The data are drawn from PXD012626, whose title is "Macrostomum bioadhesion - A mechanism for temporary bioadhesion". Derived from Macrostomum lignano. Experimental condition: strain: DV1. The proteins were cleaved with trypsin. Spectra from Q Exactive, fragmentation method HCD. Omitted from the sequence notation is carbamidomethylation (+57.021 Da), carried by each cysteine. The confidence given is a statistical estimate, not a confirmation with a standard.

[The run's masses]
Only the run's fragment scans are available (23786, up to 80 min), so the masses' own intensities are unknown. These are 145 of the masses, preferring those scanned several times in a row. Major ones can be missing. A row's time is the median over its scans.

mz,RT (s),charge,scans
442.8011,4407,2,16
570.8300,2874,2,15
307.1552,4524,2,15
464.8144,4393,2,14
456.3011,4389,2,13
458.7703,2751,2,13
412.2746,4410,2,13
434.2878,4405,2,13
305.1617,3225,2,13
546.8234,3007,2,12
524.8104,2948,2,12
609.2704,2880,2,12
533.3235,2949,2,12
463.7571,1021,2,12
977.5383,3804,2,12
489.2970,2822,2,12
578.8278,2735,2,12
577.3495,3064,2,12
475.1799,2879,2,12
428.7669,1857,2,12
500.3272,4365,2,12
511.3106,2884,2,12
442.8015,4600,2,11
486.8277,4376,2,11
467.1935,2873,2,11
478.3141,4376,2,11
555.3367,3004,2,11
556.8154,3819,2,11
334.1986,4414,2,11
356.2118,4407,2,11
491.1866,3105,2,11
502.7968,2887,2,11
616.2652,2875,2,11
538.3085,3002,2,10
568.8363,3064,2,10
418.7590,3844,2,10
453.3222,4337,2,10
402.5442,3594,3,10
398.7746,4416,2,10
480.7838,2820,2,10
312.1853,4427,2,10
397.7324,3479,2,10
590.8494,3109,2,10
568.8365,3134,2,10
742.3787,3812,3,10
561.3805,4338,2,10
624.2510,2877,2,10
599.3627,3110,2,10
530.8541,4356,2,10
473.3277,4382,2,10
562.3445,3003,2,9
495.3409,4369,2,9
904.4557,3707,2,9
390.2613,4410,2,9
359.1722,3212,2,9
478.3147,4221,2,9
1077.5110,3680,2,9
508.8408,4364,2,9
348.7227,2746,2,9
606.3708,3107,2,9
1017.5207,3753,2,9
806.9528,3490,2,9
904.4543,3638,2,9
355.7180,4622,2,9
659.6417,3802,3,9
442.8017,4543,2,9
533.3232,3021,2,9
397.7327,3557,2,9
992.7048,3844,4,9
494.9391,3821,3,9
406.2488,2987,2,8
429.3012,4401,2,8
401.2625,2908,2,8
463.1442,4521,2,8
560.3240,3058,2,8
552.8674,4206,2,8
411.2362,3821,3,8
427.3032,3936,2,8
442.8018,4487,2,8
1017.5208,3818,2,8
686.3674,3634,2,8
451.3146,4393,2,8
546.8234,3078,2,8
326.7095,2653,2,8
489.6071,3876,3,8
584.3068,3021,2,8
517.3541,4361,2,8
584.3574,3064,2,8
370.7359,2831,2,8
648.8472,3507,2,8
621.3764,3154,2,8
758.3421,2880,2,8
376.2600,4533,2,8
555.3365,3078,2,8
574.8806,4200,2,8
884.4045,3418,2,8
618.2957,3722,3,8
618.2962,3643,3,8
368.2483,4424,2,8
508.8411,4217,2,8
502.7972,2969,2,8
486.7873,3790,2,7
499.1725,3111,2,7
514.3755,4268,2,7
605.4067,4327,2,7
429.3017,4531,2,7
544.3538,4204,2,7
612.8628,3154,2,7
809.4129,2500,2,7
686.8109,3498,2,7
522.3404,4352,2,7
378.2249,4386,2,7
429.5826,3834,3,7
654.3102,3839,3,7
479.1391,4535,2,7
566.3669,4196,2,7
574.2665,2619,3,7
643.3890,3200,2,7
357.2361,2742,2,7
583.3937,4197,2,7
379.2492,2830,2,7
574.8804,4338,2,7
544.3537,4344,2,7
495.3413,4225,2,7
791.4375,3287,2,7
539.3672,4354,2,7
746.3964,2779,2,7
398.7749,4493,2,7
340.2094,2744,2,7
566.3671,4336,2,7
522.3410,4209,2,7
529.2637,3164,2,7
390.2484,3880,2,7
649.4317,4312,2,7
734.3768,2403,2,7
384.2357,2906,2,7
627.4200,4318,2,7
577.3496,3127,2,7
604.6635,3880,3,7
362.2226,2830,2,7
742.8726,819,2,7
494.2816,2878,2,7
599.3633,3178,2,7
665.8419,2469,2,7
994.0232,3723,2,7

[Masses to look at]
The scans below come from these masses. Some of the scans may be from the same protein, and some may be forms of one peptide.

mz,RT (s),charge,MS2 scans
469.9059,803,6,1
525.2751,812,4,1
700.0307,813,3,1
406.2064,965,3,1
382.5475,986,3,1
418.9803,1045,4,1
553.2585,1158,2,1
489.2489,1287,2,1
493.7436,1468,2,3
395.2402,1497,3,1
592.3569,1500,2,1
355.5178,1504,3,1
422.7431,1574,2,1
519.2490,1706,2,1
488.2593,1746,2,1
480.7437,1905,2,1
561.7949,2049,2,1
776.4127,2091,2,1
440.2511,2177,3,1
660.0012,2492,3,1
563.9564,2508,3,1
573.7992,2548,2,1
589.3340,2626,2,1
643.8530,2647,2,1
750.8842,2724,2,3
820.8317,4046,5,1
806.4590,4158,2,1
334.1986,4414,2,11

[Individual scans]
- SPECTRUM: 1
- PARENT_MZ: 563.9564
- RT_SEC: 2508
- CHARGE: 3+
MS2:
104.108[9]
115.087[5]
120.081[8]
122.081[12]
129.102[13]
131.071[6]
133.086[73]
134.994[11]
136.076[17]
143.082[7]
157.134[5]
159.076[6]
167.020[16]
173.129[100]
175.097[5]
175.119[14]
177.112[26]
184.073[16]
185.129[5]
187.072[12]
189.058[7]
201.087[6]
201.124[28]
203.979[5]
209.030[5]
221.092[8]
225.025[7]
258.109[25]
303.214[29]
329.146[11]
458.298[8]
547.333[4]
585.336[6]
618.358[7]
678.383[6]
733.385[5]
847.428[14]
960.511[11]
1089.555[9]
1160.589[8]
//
Ion assignments:
175.119: y1
303.214: y2
618.358: y5
733.385: y6
847.428: y7
960.511: y8
1089.555: y9
1160.589: y10
201.124: b2
173.129: a2
258.109: internal-ADA
329.146: internal-ADAA
Best match: SLADAAAELNDTVDKR with an M+1 precursor [99%]

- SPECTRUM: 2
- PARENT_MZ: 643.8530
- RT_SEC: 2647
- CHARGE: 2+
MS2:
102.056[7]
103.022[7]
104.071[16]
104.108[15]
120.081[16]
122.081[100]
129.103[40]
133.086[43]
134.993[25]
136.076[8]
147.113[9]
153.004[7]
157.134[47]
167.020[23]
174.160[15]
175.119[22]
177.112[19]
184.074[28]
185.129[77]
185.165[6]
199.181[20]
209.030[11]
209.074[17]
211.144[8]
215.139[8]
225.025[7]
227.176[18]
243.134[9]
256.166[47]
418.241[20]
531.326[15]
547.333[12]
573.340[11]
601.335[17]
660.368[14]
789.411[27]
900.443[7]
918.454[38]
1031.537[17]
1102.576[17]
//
Ion assignments:
175.119: y1
418.241: y4
531.326: y5
660.368: y6
789.411: y7
918.454: y8
1031.537: y9
1102.576: y10
185.129: b2
256.166: b3
900.443: y8-H2O
157.134: a2
102.056: imm. E
Best match: LAALEEELGSVR [99%]

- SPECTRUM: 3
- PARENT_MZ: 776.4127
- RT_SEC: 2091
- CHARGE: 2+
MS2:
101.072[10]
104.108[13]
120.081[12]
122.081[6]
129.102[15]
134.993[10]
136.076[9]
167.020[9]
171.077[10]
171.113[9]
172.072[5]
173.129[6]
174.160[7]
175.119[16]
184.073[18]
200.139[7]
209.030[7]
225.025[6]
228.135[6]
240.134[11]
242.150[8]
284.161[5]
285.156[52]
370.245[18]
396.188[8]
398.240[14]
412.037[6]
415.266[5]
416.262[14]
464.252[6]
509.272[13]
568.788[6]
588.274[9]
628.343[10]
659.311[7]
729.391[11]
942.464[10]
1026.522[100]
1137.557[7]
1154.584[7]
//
Ion assignments:
175.119: y1
416.262: y3
628.343: y5
729.391: y6
1026.522: y9
1154.584: y10
171.113: b2
285.156: b3
398.240: b4
1137.557: y10-NH3
568.788: y10-H2O++
509.272: b5-NH3
370.245: a4
172.072: internal-GN
200.139: internal-NL-CO
228.135: internal-NL
242.150: internal-LQ
101.072: imm. Q
Best match: LGNLQPAETPDQLR [99%]

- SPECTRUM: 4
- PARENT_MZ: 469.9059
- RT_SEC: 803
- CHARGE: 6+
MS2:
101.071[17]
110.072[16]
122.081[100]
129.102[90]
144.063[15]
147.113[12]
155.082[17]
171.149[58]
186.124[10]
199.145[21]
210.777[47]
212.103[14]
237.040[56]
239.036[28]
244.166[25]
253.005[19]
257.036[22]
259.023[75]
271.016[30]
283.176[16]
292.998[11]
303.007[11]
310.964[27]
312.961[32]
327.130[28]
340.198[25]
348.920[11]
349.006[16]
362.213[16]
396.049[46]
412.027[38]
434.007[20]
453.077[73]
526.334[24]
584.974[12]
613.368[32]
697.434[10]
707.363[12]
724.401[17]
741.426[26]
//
Ion assignments:
147.113: y1
155.082: b2
327.130: b4
129.102: y1-H2O
101.071: imm. Q
Best match: PGDGPNPGGGGAKPGGKPGGKPGGKGDAQSEK with an M+1 precursor [45%]

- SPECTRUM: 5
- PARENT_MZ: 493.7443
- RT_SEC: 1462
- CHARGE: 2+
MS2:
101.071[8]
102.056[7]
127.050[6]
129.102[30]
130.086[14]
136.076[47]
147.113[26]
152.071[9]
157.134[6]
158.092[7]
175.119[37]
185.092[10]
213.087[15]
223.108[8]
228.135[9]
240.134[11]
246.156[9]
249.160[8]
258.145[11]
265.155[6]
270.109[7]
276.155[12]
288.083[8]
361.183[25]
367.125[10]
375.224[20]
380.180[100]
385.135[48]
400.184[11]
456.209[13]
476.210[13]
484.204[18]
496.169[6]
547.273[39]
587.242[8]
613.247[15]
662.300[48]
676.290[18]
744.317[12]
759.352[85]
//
Ion assignments:
147.113: y1
276.155: y2
375.224: y3
547.273: y5
662.300: y6
759.352: y7
380.180: y7++
228.135: b3
129.102: y1-H2O
130.086: y1-NH3
258.145: y2-H2O
185.092: internal-PD-CO
213.087: internal-PD
270.109: internal-PDG
288.083: internal-DGD
385.135: internal-PDGD
484.204: internal-PDGDV
613.247: internal-PDGDVE
102.056: imm. E
Best match: GGIPDGDVEK [99%]

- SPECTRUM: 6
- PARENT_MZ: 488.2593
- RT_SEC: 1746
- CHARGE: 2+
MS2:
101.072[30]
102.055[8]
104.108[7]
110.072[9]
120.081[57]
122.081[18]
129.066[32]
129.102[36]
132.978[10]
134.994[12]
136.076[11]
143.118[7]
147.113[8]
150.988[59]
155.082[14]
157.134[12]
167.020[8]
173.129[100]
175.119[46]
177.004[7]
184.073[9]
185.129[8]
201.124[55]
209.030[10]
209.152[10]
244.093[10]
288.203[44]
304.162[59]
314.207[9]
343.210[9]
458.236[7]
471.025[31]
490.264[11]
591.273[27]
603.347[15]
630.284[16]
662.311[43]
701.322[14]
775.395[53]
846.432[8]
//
Ion assignments:
175.119: y1
304.162: y2
591.273: y5
662.311: y6
775.395: y7
201.124: b2
314.207: b3
173.129: a2
157.134: internal-LA-CO
185.129: internal-LA
102.055: imm. E
Best match: SLLATADER [99%]

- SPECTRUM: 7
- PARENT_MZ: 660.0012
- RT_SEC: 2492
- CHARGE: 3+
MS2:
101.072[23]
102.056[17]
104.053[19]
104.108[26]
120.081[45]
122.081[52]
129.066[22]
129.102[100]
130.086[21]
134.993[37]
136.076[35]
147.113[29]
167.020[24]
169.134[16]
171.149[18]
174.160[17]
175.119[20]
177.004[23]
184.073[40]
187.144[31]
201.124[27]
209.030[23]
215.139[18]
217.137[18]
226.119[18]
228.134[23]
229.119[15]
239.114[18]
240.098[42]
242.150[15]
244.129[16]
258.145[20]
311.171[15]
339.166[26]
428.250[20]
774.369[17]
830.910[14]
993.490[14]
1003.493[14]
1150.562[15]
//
Ion assignments:
147.113: y1
1003.493: y8
1150.562: y9
129.102: y1-H2O
130.086: y1-NH3
258.145: y2-NH3
239.114: b2-H2O
240.098: b2-NH3
339.166: b3-NH3
101.072: a1
102.056: imm. E
120.081: imm. F
Best match: QQVVEDKFEELDELQK with an M+1 precursor [60%]

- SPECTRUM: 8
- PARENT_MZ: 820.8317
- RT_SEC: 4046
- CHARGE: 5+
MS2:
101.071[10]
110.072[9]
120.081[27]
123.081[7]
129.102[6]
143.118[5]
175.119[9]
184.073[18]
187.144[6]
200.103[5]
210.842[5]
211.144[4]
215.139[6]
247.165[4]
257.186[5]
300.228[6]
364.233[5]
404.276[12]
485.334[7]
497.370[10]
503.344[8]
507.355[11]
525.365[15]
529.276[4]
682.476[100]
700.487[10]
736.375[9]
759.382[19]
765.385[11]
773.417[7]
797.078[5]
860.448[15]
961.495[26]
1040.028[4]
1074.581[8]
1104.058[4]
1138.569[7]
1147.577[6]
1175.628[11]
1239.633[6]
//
Ion assignments:
175.119: y1
773.417: y6
860.448: y7
961.495: y8
1074.581: y9
1175.628: y10
364.233: b3
529.276: b10++
1040.028: b19++
1104.058: b20++
736.375: b20+++
1147.577: b21++
765.385: b21+++
1239.633: b23++
1138.569: b21-H2O++
101.071: imm. Q
110.072: imm. H
120.081: imm. F
Best match: LLHEAGGLHEALDETLHELQSLAQFGITLTSNEELLR with an M+2 precursor [90%]

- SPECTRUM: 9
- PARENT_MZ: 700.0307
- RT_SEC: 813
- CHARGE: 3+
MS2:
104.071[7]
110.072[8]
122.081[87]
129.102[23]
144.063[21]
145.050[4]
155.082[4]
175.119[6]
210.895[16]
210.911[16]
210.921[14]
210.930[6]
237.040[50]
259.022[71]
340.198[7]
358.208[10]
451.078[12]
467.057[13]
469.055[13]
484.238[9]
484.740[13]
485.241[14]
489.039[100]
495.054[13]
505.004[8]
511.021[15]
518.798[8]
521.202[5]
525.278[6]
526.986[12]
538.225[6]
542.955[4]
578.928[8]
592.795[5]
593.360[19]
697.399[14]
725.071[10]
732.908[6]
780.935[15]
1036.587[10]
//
Ion assignments:
358.208: y4
697.399: y8
1036.587: y12
518.798: y12++
780.935: y19++
155.082: b2
538.225: b6
129.102: y1-H2O
340.198: y4-H2O
521.202: b6-NH3
Best match: PGDGPNPGGGGAKPGGKPGGKPGGK [60%]

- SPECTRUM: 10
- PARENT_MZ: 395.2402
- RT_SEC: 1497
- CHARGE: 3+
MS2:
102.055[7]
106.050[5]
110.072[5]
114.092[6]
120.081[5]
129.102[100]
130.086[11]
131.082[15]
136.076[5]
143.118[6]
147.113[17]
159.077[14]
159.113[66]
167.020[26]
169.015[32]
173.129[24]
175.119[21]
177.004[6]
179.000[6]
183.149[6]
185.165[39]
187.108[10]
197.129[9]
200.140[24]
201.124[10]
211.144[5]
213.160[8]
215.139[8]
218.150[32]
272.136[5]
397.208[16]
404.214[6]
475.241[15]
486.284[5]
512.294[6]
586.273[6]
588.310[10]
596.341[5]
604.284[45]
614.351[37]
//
Ion assignments:
147.113: y1
218.150: y2
404.214: y4
614.351: y6
486.284: y10++
213.160: b2
129.102: y1-H2O
130.086: y1-NH3
200.140: y2-H2O
201.124: y2-NH3
596.341: y6-H2O
185.165: a2
397.208: internal-PLAD
Best match: VLSAAKPLADAK [90%]

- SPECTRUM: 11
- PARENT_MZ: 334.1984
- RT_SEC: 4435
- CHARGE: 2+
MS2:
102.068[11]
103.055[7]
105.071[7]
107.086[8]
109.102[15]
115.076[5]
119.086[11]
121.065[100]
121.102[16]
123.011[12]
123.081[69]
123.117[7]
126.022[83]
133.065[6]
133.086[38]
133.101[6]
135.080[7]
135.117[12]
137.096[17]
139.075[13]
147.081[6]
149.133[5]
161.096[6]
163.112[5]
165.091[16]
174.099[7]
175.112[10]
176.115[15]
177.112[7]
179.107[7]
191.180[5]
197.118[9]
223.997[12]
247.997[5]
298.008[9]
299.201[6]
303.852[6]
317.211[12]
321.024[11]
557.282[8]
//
Ion assignments: no assignments
Best match: no confident match

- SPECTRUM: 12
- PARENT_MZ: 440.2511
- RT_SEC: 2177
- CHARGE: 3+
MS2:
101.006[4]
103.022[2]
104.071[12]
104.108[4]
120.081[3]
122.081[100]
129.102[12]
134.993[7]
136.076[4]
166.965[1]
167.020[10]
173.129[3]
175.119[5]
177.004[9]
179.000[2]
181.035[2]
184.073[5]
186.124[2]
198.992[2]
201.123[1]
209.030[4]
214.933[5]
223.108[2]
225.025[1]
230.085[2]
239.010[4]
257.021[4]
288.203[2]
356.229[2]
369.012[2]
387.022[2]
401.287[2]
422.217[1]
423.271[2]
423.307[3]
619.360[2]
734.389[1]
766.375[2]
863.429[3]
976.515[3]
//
Ion assignments: no assignments
Best match: none found

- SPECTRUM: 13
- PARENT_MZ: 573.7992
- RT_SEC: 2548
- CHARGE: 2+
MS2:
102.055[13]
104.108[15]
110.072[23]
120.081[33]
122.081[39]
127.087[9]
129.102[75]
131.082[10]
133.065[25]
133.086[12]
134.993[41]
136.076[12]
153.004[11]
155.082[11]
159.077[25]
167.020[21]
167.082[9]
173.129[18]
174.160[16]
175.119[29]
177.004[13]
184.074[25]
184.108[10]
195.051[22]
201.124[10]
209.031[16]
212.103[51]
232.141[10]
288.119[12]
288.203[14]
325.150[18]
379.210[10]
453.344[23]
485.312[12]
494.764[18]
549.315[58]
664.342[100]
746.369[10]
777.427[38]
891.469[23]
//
Ion assignments:
175.119: y1
232.141: y2
379.210: y3
549.315: y5
664.342: y6
777.427: y7
891.469: y8
494.764: y9++
159.077: b2
131.082: a2
120.081: imm. F
Best match: TGPNLN[Deamidated]GLFGR [99%]

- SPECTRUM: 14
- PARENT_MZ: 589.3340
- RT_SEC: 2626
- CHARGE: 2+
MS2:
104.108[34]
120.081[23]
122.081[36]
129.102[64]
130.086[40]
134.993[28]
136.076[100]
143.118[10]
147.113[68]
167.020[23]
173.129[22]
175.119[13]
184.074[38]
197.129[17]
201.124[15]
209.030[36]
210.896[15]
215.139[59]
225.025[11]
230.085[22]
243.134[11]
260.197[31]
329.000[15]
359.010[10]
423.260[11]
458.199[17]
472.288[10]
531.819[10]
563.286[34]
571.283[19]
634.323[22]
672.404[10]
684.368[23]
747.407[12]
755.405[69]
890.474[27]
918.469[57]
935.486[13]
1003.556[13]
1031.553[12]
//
Ion assignments:
147.113: y1
260.197: y2
423.260: y3
531.819: y9++
458.199: b4
571.283: b5
684.368: b6
755.405: b7
918.469: b8
1031.553: b9
129.102: y1-H2O
130.086: y1-NH3
890.474: a8
1003.556: a9
136.076: imm. Y
Best match: DRADLIAYLK [99%]

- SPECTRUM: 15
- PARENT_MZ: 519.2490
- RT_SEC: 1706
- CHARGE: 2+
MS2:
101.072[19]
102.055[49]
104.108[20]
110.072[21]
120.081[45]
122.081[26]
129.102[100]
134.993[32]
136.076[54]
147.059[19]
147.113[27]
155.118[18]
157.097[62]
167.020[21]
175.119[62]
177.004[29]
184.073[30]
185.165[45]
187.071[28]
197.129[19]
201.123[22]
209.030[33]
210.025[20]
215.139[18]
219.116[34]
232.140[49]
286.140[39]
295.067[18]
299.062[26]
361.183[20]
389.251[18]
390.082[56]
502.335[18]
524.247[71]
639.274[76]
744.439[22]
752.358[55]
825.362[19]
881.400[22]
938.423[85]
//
Ion assignments:
175.119: y1
232.140: y2
361.183: y3
524.247: y4
639.274: y5
752.358: y6
881.400: y7
938.423: y8
157.097: b2
286.140: b3
129.102: a2
187.071: internal-GE
102.055: imm. E
136.076: imm. Y
Best match: VGELDYEGR [99%]

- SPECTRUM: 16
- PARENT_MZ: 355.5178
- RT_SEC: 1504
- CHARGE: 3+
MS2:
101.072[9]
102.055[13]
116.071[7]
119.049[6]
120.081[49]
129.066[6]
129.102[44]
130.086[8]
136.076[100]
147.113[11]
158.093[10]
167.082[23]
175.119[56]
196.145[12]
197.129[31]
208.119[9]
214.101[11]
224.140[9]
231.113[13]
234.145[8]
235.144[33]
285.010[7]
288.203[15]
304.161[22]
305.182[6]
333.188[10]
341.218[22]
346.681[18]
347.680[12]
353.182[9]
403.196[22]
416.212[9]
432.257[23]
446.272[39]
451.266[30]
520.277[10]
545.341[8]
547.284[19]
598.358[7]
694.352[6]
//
Ion assignments:
175.119: y1
304.161: y2
432.257: y3
547.284: y4
694.352: y5
347.680: y5++
158.093: y1-NH3
208.119: y3-NH3++
403.196: y6-H2O++
224.140: b2-H2O
353.182: b3-H2O
101.072: a1
102.055: imm. E
120.081: imm. F
Best match: QLEFDKER [99%]

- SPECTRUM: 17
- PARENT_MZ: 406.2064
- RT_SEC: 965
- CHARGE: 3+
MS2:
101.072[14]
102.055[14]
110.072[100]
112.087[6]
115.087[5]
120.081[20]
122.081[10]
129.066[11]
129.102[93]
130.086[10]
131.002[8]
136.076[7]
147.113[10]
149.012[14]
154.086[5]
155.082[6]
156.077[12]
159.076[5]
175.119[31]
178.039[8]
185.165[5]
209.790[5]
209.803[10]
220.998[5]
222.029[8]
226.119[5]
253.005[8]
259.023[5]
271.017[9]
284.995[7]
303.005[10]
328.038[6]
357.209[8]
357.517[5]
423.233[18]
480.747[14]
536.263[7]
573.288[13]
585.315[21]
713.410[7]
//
Ion assignments:
175.119: y1
423.233: y7++
480.747: y8++
573.288: y10++
129.066: b2
536.263: y9-NH3++
101.072: a2
112.087: imm. R-NH3
Best match: AGQDSVVNRDR [90%]

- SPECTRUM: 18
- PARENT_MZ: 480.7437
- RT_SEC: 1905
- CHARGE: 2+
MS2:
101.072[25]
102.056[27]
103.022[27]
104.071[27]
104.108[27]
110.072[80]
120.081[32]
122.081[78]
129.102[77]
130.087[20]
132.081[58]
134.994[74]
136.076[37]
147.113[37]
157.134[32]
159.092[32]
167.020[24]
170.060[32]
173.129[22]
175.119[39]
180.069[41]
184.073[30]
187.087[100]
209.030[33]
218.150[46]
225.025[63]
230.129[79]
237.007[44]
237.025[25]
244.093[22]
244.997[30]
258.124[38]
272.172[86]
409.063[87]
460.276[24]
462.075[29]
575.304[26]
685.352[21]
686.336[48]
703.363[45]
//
Ion assignments:
147.113: y1
218.150: y2
460.276: y4
575.304: y5
703.363: y6
258.124: b2
129.102: y1-H2O
130.087: y1-NH3
685.352: y6-H2O
686.336: y6-NH3
230.129: a2
101.072: imm. Q
102.056: imm. E
159.092: imm. W
Best match: AWQDLEAK [99%]

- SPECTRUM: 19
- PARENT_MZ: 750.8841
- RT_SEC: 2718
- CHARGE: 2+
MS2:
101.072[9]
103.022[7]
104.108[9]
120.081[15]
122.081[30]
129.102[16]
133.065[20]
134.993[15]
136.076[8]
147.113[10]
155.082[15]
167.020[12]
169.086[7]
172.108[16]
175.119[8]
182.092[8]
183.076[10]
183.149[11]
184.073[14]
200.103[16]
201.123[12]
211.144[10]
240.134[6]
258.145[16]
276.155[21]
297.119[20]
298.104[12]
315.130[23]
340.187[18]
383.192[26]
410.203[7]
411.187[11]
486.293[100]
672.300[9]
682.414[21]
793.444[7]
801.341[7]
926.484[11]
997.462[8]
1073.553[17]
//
Ion assignments:
147.113: y1
276.155: y2
486.293: y4
682.414: y6
926.484: y8
1073.553: y9
200.103: b2
315.130: b3
129.102: y1-H2O
258.145: y2-H2O
793.444: y7-H2O
182.092: b2-H2O
183.076: b2-NH3
297.119: b3-H2O
298.104: b3-NH3
410.203: b4-H2O
411.187: b4-NH3
672.300: b6-H2O
801.341: b7-H2O
997.462: b9-H2O
101.072: a1
172.108: a2
183.149: internal-PI-CO
211.144: internal-PI
340.187: internal-PIE
120.081: imm. F
Best match: QADIFDEPVPIEK [99%]

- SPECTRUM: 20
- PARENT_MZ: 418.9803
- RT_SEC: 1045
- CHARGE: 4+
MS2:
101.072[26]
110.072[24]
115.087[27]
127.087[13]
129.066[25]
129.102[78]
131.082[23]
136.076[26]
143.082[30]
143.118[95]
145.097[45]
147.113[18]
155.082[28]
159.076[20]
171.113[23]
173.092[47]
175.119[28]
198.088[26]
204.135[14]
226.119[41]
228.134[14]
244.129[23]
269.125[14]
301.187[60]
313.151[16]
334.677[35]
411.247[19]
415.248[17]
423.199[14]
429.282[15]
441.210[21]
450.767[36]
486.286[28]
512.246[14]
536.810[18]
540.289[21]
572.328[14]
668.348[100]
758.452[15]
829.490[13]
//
Ion assignments:
147.113: y1
204.135: y2
301.187: y3
429.282: y4
758.452: y7
829.490: y8
415.248: y8++
450.767: y9++
486.286: y10++
536.810: y11++
572.328: y12++
129.066: b2
129.102: y1-H2O
198.088: b3-H2O
269.125: b4-H2O
441.210: b6-H2O
512.246: b7-H2O
101.072: a2
226.119: internal-AAT-H2O
244.129: internal-AAT
Best match: AGSAATAATAAASNKKPGK [99%]

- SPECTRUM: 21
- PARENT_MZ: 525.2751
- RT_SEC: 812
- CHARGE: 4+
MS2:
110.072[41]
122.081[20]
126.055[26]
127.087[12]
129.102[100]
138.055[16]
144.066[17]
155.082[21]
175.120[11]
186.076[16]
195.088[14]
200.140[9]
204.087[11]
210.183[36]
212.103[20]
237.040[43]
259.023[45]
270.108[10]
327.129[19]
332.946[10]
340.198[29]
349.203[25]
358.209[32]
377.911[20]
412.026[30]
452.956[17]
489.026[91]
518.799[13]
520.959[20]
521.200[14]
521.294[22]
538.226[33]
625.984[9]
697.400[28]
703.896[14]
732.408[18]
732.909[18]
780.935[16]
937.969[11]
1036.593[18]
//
Ion assignments:
358.209: y4
697.400: y8
349.203: y8++
1036.593: y12
518.799: y12++
703.896: y17++
732.408: y18++
780.935: y19++
520.959: y19+++
155.082: b2
270.108: b3
327.129: b4
538.226: b6
129.102: y1-H2O
340.198: y4-H2O
521.200: b6-NH3
127.087: a2
212.103: internal-PGG
521.294: y19+++ iso1
732.909: y18++ iso1
Best match: PGDGPNPGGGGAKPGGKPGGKPGGK [90%]

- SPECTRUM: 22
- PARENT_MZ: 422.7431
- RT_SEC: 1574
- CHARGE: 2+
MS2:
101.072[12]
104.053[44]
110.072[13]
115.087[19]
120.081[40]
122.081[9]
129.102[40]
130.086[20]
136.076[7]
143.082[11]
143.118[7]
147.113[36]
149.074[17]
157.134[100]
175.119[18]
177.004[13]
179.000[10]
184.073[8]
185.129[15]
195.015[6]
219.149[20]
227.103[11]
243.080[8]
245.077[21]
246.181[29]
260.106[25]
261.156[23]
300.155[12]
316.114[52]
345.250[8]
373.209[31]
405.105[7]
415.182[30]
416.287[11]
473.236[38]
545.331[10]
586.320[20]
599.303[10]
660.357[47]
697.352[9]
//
Ion assignments:
147.113: y1
246.181: y2
345.250: y3
416.287: y4
545.331: y5
660.357: y6
185.129: b2
300.155: b3
599.303: b6
129.102: y1-H2O
130.086: y1-NH3
157.134: a2
316.114: internal-DEA
415.182: internal-DEAV
Best match: ALDEAVVK [99%]

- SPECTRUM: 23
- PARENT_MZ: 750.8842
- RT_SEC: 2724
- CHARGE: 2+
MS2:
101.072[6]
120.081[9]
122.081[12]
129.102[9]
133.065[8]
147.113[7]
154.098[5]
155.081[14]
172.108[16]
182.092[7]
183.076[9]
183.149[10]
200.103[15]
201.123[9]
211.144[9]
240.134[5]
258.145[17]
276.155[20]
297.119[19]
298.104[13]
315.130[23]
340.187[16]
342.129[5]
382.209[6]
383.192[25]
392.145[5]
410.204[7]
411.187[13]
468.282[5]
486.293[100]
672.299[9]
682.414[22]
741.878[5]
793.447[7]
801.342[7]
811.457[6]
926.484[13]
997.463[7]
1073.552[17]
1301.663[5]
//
Same precursor as scan 19 and at about the same time. Recurring here: scan 19's b2, b3, y1, y2, y4, y6, y8 and y9.
Ion assignments:
147.113: y1
276.155: y2
486.293: y4
682.414: y6
811.457: y7
926.484: y8
1073.552: y9
1301.663: y11
200.103: b2
315.130: b3
129.102: y1-H2O
258.145: y2-H2O
468.282: y4-H2O
793.447: y7-H2O
182.092: b2-H2O
183.076: b2-NH3
297.119: b3-H2O
298.104: b3-NH3
410.204: b4-H2O
411.187: b4-NH3
672.299: b6-H2O
801.342: b7-H2O
997.463: b9-H2O
101.072: a1
172.108: a2
741.878: p-H2O++
183.149: internal-PI-CO
211.144: internal-PI
340.187: internal-PIE
342.129: internal-DEP
392.145: internal-FDE
120.081: imm. F
Best match: QADIFDEPVPIEK [99%]

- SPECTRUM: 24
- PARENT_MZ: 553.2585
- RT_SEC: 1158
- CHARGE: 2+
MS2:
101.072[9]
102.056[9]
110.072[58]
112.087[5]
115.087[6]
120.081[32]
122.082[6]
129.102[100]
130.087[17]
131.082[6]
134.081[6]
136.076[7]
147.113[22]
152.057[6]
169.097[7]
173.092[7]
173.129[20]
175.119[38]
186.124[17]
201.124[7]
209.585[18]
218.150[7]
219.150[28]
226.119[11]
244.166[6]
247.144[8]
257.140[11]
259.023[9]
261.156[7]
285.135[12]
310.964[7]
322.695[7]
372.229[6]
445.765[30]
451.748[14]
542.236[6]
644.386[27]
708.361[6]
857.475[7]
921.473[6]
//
Ion assignments:
147.113: y1
261.156: y2
285.135: b2
542.236: b4
129.102: y1-H2O
130.087: y1-NH3
257.140: a2
101.072: imm. Q
102.056: imm. E
110.072: imm. H
120.081: imm. F
Best match: HFQEMTANK [99%]

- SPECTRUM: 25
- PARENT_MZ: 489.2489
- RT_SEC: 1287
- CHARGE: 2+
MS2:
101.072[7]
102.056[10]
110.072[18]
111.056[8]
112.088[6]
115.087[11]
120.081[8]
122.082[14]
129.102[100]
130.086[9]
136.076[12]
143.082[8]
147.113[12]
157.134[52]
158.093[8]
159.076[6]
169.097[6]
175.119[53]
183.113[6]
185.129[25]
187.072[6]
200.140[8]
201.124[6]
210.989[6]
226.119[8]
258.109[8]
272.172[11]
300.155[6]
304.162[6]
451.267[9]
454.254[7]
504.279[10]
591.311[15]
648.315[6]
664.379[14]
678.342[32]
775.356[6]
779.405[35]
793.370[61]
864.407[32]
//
Ion assignments:
175.119: y1
304.162: y2
504.279: y4
591.311: y5
678.342: y6
793.370: y7
864.407: y8
185.129: b2
300.155: b3
158.093: y1-NH3
775.356: y7-H2O
157.134: a2
159.076: internal-AD-CO
183.113: internal-SI-H2O
187.072: internal-AD
201.124: internal-SI
102.056: imm. E
112.088: imm. R-NH3
Best match: LADSSSIER [99%]

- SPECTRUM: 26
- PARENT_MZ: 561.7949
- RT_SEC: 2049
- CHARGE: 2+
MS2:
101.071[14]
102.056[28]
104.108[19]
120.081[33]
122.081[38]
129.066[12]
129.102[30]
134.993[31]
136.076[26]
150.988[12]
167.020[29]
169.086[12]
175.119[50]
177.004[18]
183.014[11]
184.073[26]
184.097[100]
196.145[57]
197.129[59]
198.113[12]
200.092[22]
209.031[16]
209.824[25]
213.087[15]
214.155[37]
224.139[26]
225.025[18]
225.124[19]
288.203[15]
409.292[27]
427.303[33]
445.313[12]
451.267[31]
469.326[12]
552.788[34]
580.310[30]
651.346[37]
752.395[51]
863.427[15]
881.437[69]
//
Ion assignments:
175.119: y1
288.203: y2
451.267: y3
580.310: y4
651.346: y5
752.395: y6
881.437: y7
863.427: y7-H2O
224.139: b2-H2O
225.124: b2-NH3
101.071: a1
214.155: a2
552.788: p-H2O++
102.056: imm. E
136.076: imm. Y
Best match: QLETAEYLR [99%]

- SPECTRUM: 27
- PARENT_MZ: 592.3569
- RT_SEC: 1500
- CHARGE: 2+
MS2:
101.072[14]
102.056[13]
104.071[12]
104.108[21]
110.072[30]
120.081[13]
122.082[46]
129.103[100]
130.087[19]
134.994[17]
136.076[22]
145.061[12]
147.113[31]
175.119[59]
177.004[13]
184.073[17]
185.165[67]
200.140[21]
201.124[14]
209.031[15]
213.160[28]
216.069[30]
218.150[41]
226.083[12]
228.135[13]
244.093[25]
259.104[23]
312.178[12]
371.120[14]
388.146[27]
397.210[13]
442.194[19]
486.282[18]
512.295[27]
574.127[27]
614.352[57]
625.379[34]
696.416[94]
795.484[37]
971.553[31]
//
The same neutral mass as scan 10, at another charge and at about the same time. The peaks in common include scan 10's b2, y1, y2, y6 and y10++.
Ion assignments:
147.113: y1
218.150: y2
614.352: y6
971.553: y10
486.282: y10++
213.160: b2
129.103: y1-H2O
130.087: y1-NH3
200.140: y2-H2O
201.124: y2-NH3
185.165: a2
397.210: internal-PLAD
Best match: VLSAAKPLADAK [90%]

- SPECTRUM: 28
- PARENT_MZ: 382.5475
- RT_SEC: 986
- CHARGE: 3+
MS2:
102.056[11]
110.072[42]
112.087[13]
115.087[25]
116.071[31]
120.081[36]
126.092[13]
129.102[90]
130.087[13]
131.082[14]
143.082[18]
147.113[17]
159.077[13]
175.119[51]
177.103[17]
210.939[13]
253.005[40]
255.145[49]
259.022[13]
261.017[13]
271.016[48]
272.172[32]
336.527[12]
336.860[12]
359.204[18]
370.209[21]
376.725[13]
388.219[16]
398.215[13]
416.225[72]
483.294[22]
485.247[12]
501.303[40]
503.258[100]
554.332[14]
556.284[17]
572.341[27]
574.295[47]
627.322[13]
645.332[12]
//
Ion assignments:
175.119: y1
272.172: y2
359.204: y3
416.225: y4
503.258: y5
574.295: y6
645.332: y7
388.219: b4
501.303: b5
572.341: b6
255.145: y2-NH3
398.215: y4-H2O
485.247: y5-H2O
556.284: y6-H2O
627.322: y7-H2O
370.209: b4-H2O
483.294: b5-H2O
554.332: b6-H2O
115.087: internal-AA-CO
131.082: internal-SA-CO
143.082: internal-AA
159.077: internal-SA
112.087: imm. R-NH3
Best match: KSATLAASGSPR [99%]

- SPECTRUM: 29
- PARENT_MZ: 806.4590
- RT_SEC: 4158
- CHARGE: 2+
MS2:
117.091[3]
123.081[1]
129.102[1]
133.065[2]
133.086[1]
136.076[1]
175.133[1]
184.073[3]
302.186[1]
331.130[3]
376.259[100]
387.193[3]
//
Ion assignments: no assignments
Best match: unidentified

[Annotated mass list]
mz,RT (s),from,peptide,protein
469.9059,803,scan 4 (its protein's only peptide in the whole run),PGDGPNPGGGGAKPGGKPGGKPGGKGDAQSEK with an M+1 precursor (only a guess),"Sm domain-containing protein (A0A267E5M1), if the peptide is right (rests on one peptide)"
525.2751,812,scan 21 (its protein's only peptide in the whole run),PGDGPNPGGGGAKPGGKPGGKPGGK,Sm domain-containing protein (A0A267E5M1) (rests on one peptide)
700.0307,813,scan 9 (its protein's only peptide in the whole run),PGDGPNPGGGGAKPGGKPGGKPGGK (uncertain),"Sm domain-containing protein (A0A267E5M1), if the peptide is right (rests on one peptide)"
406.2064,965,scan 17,AGQDSVVNRDR,Spectrin beta chain (A0A267EED9)
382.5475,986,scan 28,KSATLAASGSPR,Spectrin beta chain (A0A267EED9)
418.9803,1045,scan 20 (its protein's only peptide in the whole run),AGSAATAATAAASNKKPGK,tRNA-binding domain-containing protein (A0A1I8FUQ4) (rests on one peptide)
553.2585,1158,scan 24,HFQEMTANK,Spectrin beta chain (A0A267EED9)
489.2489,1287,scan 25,LADSSSIER,Spectrin beta chain (A0A267EED9)
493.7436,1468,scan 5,GGIPDGDVEK,Cytochrome c domain-containing protein (A0A267GGN7)
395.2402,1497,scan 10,VLSAAKPLADAK,Spectrin beta chain (A0A267EED9)
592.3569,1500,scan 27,VLSAAKPLADAK,Spectrin beta chain (A0A267EED9)
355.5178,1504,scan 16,QLEFDKER,Spectrin beta chain (A0A267EED9)
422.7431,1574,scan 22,ALDEAVVK,Spectrin beta chain (A0A267EED9)
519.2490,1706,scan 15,VGELDYEGR,Spectrin beta chain (A0A267EED9)
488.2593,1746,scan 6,SLLATADER,Spectrin beta chain (A0A267EED9)
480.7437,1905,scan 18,AWQDLEAK,Spectrin beta chain (A0A267EED9)
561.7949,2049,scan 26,QLETAEYLR,Spectrin beta chain (A0A267EED9)
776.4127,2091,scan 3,LGNLQPAETPDQLR,Spectrin beta chain (A0A267EED9)
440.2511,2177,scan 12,unknown,-
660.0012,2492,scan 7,QQVVEDKFEELDELQK with an M+1 precursor (uncertain),"Spectrin beta chain (A0A267EED9), if the peptide is right"
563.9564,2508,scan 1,SLADAAAELNDTVDKR with an M+1 precursor,Spectrin beta chain (A0A267EED9)
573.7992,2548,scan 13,TGPNLN[Deamidated]GLFGR,Cytochrome c domain-containing protein (A0A267GGN7)
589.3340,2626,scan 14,DRADLIAYLK,Cytochrome c domain-containing protein (A0A267GGN7)
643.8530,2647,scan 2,LAALEEELGSVR,Spectrin beta chain (A0A267EED9)
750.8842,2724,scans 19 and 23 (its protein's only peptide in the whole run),QADIFDEPVPIEK,Uncharacterized protein (A0A267FDU6) (rests on one peptide)
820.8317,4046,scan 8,LLHEAGGLHEALDETLHELQSLAQFGITLTSNEELLR with an M+2 precursor,Spectrin beta chain (A0A267EED9)
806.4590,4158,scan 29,unknown,-
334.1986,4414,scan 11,"probably an ethoxylated polymer, in a series 44.026 Da apart in neutral mass",-

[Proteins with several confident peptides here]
- Scans 1, 2, 3, 6, 8, 10, 15, 16, 17, 18, 22, 24, 25, 26, 27 and 28: 15 peptides of Spectrin beta chain (BOX15_Mlig003403g1, A0A267EED9). These scans cover residues 1080-1088, 1117-1127, 1153-1161, 1214-1222, 1393-1406, 1454-1461, 1563-1570, 1692-1699, 1751-1762, 1840-1851, 2722-2730, 2847-2862, 2952-2960, 3411-3447 and 3999-4010 of its 4092 residues. Scan 7 may belong here too.
- Scans 5, 13 and 14: 3 peptides of Cytochrome c domain-containing protein (BOX15_Mlig033436g1, A0A267GGN7). These scans cover residues 6-15, 38-48 and 100-109 of its 113 residues.